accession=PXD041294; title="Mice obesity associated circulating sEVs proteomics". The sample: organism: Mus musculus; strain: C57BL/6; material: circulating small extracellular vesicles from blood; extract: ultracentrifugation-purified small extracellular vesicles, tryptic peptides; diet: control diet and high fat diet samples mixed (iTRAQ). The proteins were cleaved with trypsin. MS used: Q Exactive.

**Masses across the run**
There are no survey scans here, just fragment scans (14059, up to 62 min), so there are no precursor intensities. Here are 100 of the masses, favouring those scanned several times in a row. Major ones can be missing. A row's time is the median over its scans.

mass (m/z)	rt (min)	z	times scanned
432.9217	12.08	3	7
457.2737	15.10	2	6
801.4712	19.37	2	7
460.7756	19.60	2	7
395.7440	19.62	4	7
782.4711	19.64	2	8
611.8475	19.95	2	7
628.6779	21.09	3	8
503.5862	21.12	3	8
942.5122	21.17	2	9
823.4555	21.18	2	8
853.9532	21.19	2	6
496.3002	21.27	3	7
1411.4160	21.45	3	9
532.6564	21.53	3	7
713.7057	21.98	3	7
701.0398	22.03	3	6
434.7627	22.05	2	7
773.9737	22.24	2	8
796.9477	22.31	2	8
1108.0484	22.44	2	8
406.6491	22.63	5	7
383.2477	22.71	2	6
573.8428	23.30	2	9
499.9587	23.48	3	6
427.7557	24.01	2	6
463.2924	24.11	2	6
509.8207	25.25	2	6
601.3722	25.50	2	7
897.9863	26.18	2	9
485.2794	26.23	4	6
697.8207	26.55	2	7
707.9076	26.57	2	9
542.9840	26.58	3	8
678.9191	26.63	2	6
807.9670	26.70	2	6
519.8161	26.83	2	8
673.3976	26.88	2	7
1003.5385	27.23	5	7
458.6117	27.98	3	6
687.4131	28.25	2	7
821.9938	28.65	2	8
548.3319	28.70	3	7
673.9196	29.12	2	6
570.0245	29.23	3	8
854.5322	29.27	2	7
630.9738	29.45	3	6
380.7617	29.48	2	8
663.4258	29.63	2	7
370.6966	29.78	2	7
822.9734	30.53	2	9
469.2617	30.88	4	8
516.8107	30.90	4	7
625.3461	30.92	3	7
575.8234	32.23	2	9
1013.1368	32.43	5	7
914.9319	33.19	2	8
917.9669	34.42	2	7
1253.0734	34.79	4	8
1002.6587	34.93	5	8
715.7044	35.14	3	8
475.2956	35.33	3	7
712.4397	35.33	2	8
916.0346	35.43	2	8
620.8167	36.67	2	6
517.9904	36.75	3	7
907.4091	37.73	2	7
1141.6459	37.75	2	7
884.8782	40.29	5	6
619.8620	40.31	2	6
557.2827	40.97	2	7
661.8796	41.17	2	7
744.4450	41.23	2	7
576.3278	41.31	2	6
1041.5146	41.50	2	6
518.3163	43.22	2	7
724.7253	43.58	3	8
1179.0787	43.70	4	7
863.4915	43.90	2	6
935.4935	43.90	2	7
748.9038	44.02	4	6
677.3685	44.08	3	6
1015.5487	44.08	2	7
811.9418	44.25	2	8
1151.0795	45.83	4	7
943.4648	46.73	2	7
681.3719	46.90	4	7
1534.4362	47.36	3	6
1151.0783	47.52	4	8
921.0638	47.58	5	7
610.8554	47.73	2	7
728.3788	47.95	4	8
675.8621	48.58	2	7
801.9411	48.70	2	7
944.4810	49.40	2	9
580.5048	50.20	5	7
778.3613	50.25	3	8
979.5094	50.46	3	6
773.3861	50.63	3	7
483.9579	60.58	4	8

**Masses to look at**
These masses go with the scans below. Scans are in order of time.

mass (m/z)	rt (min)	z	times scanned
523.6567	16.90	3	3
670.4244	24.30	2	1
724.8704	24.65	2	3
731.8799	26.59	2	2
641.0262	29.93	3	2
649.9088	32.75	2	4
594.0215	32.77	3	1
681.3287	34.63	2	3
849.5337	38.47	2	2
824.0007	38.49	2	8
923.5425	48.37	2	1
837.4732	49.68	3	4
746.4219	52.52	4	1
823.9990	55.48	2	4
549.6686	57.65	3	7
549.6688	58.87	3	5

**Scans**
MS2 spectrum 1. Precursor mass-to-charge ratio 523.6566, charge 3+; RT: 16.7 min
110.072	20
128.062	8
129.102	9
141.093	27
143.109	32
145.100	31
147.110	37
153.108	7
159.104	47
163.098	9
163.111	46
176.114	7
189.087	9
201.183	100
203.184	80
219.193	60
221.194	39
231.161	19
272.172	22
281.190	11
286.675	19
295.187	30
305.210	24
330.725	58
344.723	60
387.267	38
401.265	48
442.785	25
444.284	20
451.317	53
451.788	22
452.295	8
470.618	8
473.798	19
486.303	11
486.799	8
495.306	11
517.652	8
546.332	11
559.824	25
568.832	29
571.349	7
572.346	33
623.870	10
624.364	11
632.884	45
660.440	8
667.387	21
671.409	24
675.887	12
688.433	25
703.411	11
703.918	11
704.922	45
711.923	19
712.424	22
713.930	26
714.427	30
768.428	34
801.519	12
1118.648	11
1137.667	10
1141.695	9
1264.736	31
Candidate sequences:
#1 (itraq8)-RQVLTSEK(itraq8) - 0.99
Ions assigned:
mz,ion
231.161,b1²⁺
286.675,b2-NH3²⁺
295.187,b2²⁺
305.210,intact tag
344.723,b3²⁺
401.265,b4²⁺
442.785,b5-H2O²⁺
451.317,y1
451.788,b5²⁺
486.303,b6-H2O²⁺
486.799,b6-NH3²⁺
495.306,b6²⁺
517.652,precursor-H2O³⁺
559.824,b7²⁺
572.346,b2-NH3
660.440,a3
667.387,y3
671.409,b3-NH3
688.433,b3
768.428,y4
801.519,b4
1118.648,b7

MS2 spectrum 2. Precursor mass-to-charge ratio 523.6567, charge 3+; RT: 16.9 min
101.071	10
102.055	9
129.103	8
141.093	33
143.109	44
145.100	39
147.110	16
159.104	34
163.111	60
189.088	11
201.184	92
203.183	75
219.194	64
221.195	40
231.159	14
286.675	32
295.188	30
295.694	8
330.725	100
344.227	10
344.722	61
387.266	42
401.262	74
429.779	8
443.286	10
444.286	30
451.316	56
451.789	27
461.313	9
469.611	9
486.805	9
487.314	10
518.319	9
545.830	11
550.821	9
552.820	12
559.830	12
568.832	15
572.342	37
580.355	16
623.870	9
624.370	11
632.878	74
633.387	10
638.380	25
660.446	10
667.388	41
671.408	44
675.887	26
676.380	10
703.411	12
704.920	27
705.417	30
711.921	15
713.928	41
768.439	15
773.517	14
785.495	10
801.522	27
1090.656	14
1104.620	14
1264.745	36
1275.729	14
The same precursor as scan 1 and at about the same time. Shared peaks include scan 1's b3²⁺, b4, b4²⁺, b5²⁺, b7²⁺, y1, y3 and y4.
Candidate sequences:
#1 (itraq8)-RQVLTSEK(itraq8) - 0.99
Ions assigned:
mz,ion
101.071,Q immonium
102.055,E immonium
231.159,b1²⁺
286.675,b2-NH3²⁺
295.188,b2²⁺
344.722,b3²⁺
401.262,b4²⁺
451.316,y1
451.789,b5²⁺
461.313,b1
545.830,y7-H2O²⁺
550.821,b7-H2O²⁺
559.830,b7²⁺
572.342,b2-NH3
580.355,y2
660.446,a3
667.388,y3
671.408,b3-NH3
768.439,y4
801.522,b4

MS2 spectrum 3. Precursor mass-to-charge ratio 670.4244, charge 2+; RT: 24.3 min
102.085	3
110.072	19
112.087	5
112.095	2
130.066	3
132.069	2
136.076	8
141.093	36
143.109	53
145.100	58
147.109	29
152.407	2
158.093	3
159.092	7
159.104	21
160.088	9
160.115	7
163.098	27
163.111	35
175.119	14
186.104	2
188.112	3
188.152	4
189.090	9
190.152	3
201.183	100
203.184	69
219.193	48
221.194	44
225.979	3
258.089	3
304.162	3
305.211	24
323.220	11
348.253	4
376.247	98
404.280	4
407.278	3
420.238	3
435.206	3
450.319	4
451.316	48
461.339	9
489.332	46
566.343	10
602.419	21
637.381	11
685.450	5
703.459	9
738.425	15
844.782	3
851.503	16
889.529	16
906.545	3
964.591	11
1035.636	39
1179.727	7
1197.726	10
Candidate sequences:
#1 (itraq8)-AILTADK(itraq8) - 0.99
Ions assigned:
mz,ion
305.211,intact tag
348.253,a1
376.247,b1
451.316,y1
461.339,a2
489.332,b2
566.343,y2
602.419,b3
637.381,y3
685.450,b4-H2O
703.459,b4
738.425,y4
851.503,y5
889.529,b6
964.591,y6

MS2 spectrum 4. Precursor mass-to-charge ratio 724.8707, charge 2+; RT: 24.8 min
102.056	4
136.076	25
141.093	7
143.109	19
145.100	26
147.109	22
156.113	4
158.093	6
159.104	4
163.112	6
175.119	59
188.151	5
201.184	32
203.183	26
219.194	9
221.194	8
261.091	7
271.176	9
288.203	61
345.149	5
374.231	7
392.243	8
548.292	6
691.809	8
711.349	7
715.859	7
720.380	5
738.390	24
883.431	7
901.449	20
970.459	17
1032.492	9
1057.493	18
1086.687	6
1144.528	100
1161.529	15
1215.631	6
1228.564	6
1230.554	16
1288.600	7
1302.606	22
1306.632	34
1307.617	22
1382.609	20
Candidate sequences:
#1 (itraq8)-SSSTAYMELR - 0.65
#2 (itraq8)-SSSATYMELR - 0.25
Ions assigned (first sequence):
mz,ion
102.056,E immonium
136.076,Y immonium
158.093,y1-NH3
175.119,y1
261.091,int. ME
271.176,y2-NH3
288.203,y2
392.243,b1
548.292,y4
711.349,y5
715.859,precursor-H2O²⁺
720.380,b5-H2O
738.390,b5
883.431,y7
901.449,b6
970.459,y8
1032.492,b7
1057.493,y9
1161.529,b8

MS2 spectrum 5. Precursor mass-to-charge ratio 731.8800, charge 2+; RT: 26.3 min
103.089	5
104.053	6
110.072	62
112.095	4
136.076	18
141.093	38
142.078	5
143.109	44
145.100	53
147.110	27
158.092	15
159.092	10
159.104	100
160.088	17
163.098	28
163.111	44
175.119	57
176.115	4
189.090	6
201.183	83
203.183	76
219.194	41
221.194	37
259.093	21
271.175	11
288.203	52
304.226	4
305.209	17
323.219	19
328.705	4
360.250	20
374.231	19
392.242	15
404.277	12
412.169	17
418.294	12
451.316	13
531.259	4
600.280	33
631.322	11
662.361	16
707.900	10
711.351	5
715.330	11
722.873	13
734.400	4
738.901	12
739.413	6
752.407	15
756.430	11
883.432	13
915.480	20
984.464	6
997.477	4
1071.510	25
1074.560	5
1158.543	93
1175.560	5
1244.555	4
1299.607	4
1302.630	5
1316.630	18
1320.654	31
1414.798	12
Candidate sequences:
#1 (itraq8)-SSTTAYMELR - 0.99
Ions assigned:
mz,ion
104.053,M immonium
136.076,Y immonium
158.092,y1-NH3
175.119,y1
271.175,y2-NH3
288.203,y2
392.242,b1
531.259,y4-NH3
711.351,y5
722.873,precursor-H2O²⁺
734.400,b5-H2O
752.407,b5
883.432,y7
915.480,b6
984.464,y8
1071.510,y9
1175.560,b8

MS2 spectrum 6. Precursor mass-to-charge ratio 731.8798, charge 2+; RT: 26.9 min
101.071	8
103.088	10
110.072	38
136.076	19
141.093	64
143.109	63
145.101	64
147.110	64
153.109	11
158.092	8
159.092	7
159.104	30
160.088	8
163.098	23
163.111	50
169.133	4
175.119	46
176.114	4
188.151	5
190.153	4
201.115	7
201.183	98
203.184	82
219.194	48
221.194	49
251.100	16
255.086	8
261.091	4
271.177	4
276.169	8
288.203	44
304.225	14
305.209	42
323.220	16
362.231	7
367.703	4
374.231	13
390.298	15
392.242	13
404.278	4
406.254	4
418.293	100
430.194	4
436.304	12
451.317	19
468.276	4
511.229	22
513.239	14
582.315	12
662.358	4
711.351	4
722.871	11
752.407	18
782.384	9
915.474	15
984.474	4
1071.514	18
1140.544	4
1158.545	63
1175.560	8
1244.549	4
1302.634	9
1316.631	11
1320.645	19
The same precursor as scan 5. The peaks in common include that scan's b5, b6, b8, y1, y2, y5, y8 and y9.
Candidate sequences:
#1 (itraq8)-SSTTAYMELR - 0.99
Ions assigned:
mz,ion
136.076,Y immonium
158.092,y1-NH3
175.119,y1
271.177,y2-NH3
288.203,y2
392.242,b1
711.351,y5
722.871,precursor-H2O²⁺
752.407,b5
782.384,y6
915.474,b6
984.474,y8
1071.514,y9
1175.560,b8

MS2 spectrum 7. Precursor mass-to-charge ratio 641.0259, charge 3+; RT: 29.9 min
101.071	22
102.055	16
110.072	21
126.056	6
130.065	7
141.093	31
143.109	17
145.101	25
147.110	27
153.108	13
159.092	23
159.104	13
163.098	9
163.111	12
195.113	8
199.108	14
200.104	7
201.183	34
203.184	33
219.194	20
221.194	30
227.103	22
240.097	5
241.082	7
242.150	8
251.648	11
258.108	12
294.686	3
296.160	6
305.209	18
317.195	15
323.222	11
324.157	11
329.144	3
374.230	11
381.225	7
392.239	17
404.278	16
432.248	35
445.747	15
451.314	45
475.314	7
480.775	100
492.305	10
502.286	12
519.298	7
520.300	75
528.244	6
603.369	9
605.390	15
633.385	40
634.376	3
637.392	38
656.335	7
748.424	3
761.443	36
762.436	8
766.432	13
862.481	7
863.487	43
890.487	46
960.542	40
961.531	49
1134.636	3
Candidate sequences:
#1 (itraq8)-SQLQEAPPEWK(itraq8) - 0.99
Ions assigned:
mz,ion
101.071,Q immonium
102.055,E immonium
159.092,W immonium
195.113,int. PP
199.108,int. PE-CO
227.103,int. PE
240.097,int. QE-H2O
242.150,int. QL
258.108,int. QE
305.209,intact tag
329.144,int. QEA
392.239,b1
432.248,y4²⁺
451.314,y1
480.775,y5²⁺
492.305,a2
502.286,b2-H2O
520.300,b2
605.390,a3
633.385,b3
637.392,y2
748.424,y3-H2O
761.443,b4
766.432,y3
863.487,y4
890.487,b5
960.542,y5
961.531,b6

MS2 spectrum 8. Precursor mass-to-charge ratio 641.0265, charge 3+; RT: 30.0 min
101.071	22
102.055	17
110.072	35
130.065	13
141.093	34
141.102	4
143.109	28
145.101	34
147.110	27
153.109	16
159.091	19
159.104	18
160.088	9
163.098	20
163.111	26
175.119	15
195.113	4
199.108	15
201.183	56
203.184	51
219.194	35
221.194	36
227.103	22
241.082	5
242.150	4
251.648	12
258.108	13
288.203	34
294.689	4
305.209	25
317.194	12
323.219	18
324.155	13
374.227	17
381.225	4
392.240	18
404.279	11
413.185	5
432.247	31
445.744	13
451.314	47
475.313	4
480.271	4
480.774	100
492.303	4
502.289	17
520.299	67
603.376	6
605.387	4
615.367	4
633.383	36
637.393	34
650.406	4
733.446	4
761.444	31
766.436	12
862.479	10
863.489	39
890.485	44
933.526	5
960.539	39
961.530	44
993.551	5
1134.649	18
Same precursor as scan 7 and at about the same time. The peaks in common include scan 7's b6, y1, y2, y3, y4, y4²⁺, y5 and y5²⁺.
Candidate sequences:
#1 (itraq8)-SQLQEAPPEWK(itraq8) - 0.99
Ions assigned:
mz,ion
101.071,Q immonium
102.055,E immonium
159.091,W immonium
195.113,int. PP
199.108,int. PE-CO
227.103,int. PE
242.150,int. QL
258.108,int. QE
305.209,intact tag
324.155,int. PPE
392.240,b1
432.247,y4²⁺
451.314,y1
480.774,y5²⁺
492.303,a2
502.289,b2-H2O
520.299,b2
605.387,a3
615.367,b3-H2O
633.383,b3
637.393,y2
733.446,a4
761.444,b4
766.436,y3
863.489,y4
890.485,b5
933.526,a6
960.539,y5
961.530,b6

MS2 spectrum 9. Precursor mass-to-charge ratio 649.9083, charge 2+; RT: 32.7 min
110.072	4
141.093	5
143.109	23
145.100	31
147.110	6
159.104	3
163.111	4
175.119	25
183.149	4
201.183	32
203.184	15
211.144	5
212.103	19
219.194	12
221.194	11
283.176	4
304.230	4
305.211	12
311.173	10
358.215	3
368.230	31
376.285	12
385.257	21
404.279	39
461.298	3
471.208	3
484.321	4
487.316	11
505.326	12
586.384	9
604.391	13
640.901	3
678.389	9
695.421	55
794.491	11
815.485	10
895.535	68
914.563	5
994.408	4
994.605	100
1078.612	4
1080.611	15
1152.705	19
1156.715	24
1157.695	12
Candidate sequences:
#1 (itraq8)-VTVPNVPIR - 0.99
Ions assigned:
mz,ion
175.119,y1
183.149,int. PI-CO
211.144,int. PI
212.103,int. PN
305.211,intact tag
311.173,int. VPN
368.230,y3-NH3
376.285,a1
385.257,y3
404.279,b1
484.321,y4
487.316,b2-H2O
505.326,b2
586.384,b3-H2O
604.391,b3
640.901,precursor-H2O²⁺
678.389,y6-NH3
695.421,y6
794.491,y7
815.485,b5
895.535,y8
914.563,b6
994.605,b7-NH3

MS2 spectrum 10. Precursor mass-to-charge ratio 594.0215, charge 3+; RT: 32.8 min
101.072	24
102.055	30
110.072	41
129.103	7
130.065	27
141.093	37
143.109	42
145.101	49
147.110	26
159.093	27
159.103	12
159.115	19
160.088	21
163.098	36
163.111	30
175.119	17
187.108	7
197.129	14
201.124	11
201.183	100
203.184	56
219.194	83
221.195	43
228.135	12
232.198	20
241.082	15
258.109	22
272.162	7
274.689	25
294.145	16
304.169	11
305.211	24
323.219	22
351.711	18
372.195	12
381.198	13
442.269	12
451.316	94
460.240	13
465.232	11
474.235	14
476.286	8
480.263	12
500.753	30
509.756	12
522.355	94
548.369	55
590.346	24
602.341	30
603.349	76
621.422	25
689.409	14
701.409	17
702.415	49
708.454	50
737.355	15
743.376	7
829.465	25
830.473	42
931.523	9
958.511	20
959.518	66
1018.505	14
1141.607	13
Candidate sequences:
#1 (itraq8)-HTMSWAVIPK(itraq8) with an M+2 precursor - 0.90
Ions assigned:
mz,ion
110.072,H immonium
159.093,W immonium
272.162,b2²⁺
274.689,y2²⁺
305.211,intact tag
372.195,b4-H2O²⁺
381.198,b4²⁺
442.269,b1
451.316,y1
465.232,b5-H2O²⁺
474.235,b5²⁺
500.753,b6-H2O²⁺
509.756,b6²⁺
548.369,y2
743.376,b4-H2O
1018.505,b6

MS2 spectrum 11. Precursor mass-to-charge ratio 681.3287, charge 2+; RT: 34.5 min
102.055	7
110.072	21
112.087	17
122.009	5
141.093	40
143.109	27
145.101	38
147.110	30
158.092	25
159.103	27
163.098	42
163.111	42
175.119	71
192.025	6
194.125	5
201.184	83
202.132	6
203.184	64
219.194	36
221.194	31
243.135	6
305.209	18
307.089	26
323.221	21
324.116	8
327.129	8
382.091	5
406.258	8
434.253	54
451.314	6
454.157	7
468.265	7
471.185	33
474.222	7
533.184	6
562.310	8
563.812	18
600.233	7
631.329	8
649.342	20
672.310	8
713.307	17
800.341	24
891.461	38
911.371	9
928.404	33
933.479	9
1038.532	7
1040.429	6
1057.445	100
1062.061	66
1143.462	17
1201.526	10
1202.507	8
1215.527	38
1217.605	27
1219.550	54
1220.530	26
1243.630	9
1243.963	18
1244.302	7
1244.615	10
Candidate sequences:
#1 [+304.2054]-EQSLEFC[+45.9877]R - 0.90
Ions assigned:
mz,ion
102.055,E immonium
112.087,R-NH3 immonium
158.092,y1-NH3
175.119,y1
307.089,y2-NH3
324.116,y2
406.258,a1
434.253,b1
454.157,y3-NH3
471.185,y3
562.310,b2
600.233,y4
631.329,b3-H2O
649.342,b3
672.310,precursor-H2O²⁺
713.307,y5
800.341,y6
891.461,b5
911.371,y7-NH3
928.404,y7
1038.532,b6

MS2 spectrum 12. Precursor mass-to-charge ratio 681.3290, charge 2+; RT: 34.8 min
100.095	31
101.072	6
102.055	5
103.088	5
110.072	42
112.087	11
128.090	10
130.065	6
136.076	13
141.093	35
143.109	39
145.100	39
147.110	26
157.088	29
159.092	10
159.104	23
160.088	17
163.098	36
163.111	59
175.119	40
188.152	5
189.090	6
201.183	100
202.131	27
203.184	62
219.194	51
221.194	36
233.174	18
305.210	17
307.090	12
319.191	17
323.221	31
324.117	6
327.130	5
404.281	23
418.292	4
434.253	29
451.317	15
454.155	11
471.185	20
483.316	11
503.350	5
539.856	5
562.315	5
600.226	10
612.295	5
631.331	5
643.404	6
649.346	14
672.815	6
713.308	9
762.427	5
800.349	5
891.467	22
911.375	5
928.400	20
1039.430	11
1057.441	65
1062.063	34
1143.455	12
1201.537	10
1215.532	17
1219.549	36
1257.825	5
The same precursor as scan 11 and at about the same time. Shared peaks include scan 11's b5, y1, y2, y3, y4, y5, y6 and y7.
Candidate sequences:
#1 [+304.2054]-EQSLEFC[+45.9877]R - 0.90
Ions assigned:
mz,ion
101.072,Q immonium
102.055,E immonium
112.087,R-NH3 immonium
175.119,y1
305.210,intact tag
307.090,y2-NH3
324.117,y2
434.253,b1
454.155,y3-NH3
471.185,y3
562.315,b2
600.226,y4
631.331,b3-H2O
649.346,b3
672.815,precursor-NH3²⁺
713.308,y5
762.427,b4
800.349,y6
891.467,b5
911.375,y7-NH3
928.400,y7

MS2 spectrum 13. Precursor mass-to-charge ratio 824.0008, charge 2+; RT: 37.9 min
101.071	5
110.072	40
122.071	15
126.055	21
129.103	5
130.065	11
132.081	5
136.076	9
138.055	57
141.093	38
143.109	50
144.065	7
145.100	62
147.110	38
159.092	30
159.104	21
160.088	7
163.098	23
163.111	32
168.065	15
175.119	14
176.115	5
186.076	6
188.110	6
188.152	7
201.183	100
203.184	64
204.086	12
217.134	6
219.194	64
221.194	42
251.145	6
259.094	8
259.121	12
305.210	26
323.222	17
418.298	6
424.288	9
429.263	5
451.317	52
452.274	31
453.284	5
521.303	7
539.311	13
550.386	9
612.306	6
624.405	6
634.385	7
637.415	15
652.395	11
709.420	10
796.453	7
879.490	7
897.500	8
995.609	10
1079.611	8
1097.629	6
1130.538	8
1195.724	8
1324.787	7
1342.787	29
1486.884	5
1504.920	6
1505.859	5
Candidate sequences:
#1 (itraq8)-FSLGSTISVK(itraq8) - 0.99
Ions assigned:
mz,ion
424.288,a1
451.317,y1
452.274,b1
521.303,b2-H2O
539.311,b2
550.386,y2
624.405,a3
634.385,b3-H2O
637.415,y3
652.395,b3
709.420,b4
796.453,b5
879.490,b6-H2O
897.500,b6
995.609,y7
1079.611,b8-H2O
1097.629,b8
1195.724,y9

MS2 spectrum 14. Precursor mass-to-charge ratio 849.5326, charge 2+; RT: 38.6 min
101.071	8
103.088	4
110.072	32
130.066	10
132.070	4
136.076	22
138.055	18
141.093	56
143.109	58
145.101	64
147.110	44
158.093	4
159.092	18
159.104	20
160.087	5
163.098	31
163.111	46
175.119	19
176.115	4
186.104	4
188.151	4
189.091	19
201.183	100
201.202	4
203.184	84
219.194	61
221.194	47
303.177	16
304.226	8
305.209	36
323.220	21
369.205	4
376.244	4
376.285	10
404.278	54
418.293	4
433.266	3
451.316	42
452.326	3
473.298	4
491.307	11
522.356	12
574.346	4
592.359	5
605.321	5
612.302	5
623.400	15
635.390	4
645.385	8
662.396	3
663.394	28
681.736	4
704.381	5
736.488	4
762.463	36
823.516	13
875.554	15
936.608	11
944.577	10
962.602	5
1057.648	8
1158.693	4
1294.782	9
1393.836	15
Candidate sequences:
#1 (itraq8)-VSTAVLSITAK(itraq8) - 0.99
Ions assigned:
mz,ion
305.209,intact tag
376.285,a1
404.278,b1
451.316,y1
473.298,b2-H2O
491.307,b2
522.356,y2
574.346,b3-H2O
592.359,b3
623.400,y3
645.385,b4-H2O
663.394,b4
736.488,y4
762.463,b5
823.516,y5
875.554,b6
936.608,y6
944.577,b7-H2O
1057.648,b8-H2O
1158.693,b9-H2O
1294.782,y10

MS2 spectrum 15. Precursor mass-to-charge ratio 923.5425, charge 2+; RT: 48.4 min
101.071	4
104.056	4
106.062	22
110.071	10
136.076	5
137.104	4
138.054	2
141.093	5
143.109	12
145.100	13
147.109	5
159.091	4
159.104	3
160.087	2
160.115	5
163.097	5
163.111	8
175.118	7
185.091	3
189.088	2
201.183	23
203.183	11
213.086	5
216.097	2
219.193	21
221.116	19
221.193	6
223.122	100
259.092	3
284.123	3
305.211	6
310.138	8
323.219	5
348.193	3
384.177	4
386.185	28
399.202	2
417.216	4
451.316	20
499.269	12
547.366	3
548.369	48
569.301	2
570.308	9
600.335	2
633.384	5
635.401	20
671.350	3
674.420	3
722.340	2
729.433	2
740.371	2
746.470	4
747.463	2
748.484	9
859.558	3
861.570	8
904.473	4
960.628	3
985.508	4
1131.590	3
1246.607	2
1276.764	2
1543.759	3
Candidate sequences: not identified

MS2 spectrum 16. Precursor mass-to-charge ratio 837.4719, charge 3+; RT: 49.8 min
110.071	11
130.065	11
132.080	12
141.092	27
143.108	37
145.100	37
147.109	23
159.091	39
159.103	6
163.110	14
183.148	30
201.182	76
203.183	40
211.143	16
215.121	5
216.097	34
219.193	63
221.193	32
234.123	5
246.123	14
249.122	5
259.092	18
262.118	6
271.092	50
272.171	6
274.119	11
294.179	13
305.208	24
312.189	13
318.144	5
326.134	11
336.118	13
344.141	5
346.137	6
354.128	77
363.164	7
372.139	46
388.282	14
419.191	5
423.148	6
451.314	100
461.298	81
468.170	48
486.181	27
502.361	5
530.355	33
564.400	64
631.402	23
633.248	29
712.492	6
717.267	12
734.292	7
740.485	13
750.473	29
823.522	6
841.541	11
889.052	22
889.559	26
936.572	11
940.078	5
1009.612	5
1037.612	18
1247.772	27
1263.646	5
Candidate sequences: not identified

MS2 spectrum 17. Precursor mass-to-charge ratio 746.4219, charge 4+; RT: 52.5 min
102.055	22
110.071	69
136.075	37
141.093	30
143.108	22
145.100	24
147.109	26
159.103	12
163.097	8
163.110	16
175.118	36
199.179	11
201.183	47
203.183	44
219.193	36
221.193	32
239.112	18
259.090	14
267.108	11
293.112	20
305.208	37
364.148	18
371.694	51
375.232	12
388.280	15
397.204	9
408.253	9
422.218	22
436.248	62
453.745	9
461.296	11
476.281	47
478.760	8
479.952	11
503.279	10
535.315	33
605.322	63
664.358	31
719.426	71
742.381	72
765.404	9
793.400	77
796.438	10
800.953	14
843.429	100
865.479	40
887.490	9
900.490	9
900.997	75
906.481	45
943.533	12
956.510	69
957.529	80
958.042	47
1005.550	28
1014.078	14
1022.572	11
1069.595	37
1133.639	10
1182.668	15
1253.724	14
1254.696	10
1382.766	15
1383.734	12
Candidate sequences:
#1 (itraq8)-MVEEIVK(itraq8)YEALLLTHETSIR - 0.99
Ions assigned:
mz,ion
102.055,E immonium
110.071,H immonium
136.075,Y immonium
175.118,y1
239.112,int. TH
259.090,int. EE
267.108,int. HE
293.112,int. YE
305.208,intact tag
364.148,int. YEA
371.694,y6²⁺
375.232,y3
408.253,a1
422.218,y7²⁺
436.248,b1
476.281,y4
478.760,y8²⁺
535.315,b2
605.322,y5
664.358,b3
719.426,b7²⁺
742.381,y6
765.404,a4
793.400,b4
800.953,b8²⁺
843.429,y7
865.479,b9²⁺
900.997,b10²⁺
906.481,b5
956.510,y8
957.529,b11²⁺
1005.550,b6
1014.078,b12²⁺
1069.595,y9
1182.668,y10
1253.724,y11
1382.766,y12

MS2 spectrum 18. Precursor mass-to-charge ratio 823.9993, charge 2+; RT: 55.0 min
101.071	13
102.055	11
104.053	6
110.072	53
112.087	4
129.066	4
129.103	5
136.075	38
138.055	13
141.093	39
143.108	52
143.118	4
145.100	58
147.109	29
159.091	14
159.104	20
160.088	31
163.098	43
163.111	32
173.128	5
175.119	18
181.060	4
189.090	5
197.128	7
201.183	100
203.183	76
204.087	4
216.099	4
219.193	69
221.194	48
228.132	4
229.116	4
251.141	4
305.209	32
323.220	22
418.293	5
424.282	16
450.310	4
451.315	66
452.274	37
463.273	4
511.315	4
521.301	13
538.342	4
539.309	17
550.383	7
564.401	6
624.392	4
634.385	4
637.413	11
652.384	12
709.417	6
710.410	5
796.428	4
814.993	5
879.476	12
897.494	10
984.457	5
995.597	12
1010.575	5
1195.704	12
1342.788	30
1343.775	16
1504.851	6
Same precursor as scan 13, but 17 min later. Shared peaks include scan 13's b2, b4, b6, y1, y2, y3, y7 and y9.
Candidate sequences:
#1 (itraq8)-FSLGSTISVK(itraq8) - 0.99
Ions assigned:
mz,ion
305.209,intact tag
424.282,a1
451.315,y1
452.274,b1
511.315,a2
521.301,b2-H2O
539.309,b2
550.383,y2
624.392,a3
634.385,b3-H2O
637.413,y3
709.417,b4
814.993,precursor-H2O²⁺
879.476,b6-H2O
897.494,b6
995.597,y7
1010.575,b7
1195.704,y9

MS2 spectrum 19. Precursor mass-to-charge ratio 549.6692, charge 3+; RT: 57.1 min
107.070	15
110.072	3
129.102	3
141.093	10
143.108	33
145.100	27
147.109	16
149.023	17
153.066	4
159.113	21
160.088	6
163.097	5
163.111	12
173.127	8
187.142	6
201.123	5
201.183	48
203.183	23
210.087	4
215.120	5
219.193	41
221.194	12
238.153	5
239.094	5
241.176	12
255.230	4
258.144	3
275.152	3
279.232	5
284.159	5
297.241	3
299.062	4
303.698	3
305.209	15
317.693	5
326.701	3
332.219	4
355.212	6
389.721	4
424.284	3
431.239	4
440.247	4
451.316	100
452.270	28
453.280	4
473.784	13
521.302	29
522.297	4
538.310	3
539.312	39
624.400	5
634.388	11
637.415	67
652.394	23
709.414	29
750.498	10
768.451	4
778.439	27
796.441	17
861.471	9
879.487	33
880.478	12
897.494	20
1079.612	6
The same neutral mass as scan 13, at another charge, but 19 min later. Shared peaks include that scan's b2, b3, b4, b5, b6, y1 and y3.
Candidate sequences:
#1 (itraq8)-FSLGSTISVK(itraq8) - 0.99
Ions assigned:
mz,ion
173.127,int. SL-CO
201.123,int. SL
258.144,int. SLG
305.209,intact tag
424.284,a1
451.316,y1
521.302,b2-H2O
539.312,b2
624.400,a3
634.388,b3-H2O
637.415,y3
652.394,b3
709.414,b4
750.498,y4
768.451,a5
778.439,b5-H2O
796.441,b5
879.487,b6-H2O
897.494,b6

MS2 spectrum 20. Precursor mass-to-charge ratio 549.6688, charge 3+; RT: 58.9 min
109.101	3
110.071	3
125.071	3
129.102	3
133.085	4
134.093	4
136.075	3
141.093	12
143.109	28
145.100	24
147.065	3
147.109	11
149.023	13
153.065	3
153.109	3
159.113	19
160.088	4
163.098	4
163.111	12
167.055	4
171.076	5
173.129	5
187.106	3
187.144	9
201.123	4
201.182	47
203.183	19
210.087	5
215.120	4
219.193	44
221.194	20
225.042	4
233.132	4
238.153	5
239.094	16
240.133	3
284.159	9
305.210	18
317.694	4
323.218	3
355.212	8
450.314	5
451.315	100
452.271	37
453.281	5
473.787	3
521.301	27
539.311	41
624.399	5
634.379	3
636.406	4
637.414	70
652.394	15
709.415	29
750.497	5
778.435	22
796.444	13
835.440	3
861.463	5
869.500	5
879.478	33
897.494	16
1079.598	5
Same neutral mass as scan 18, at another charge, but 4 min later. Recurring here: scan 18's b2, b4, b6, y1 and y3.
Candidate sequences:
#1 (itraq8)-FSLGSTISVK(itraq8) - 0.99
Ions assigned:
mz,ion
159.113,int. SV-CO
173.129,int. SL-CO
187.106,int. SV
201.123,int. SL
305.210,intact tag
451.315,y1
521.301,b2-H2O
539.311,b2
624.399,a3
634.379,b3-H2O
637.414,y3
652.394,b3
709.415,b4
750.497,y4
778.435,b5-H2O
796.444,b5
869.500,a6
879.478,b6-H2O
897.494,b6
1079.598,b8-H2O

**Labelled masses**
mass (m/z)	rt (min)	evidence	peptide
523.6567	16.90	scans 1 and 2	(itraq8)-RQVLTSEK(itraq8)
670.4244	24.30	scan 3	(itraq8)-AILTADK(itraq8)
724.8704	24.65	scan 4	(itraq8)-SSSTAYMELR (uncertain)
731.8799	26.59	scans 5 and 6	(itraq8)-SSTTAYMELR
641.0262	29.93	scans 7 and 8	(itraq8)-SQLQEAPPEWK(itraq8)
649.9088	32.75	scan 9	(itraq8)-VTVPNVPIR
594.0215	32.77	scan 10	(itraq8)-HTMSWAVIPK(itraq8) with an M+2 precursor
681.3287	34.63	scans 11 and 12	[+304.2054]-EQSLEFC[+45.9877]R
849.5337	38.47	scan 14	(itraq8)-VSTAVLSITAK(itraq8)
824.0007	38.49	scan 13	(itraq8)-FSLGSTISVK(itraq8)
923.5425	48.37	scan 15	no label
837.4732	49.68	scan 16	no label
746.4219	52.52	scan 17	(itraq8)-MVEEIVK(itraq8)YEALLLTHETSIR
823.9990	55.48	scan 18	(itraq8)-FSLGSTISVK(itraq8)
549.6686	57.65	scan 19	(itraq8)-FSLGSTISVK(itraq8)
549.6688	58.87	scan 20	(itraq8)-FSLGSTISVK(itraq8)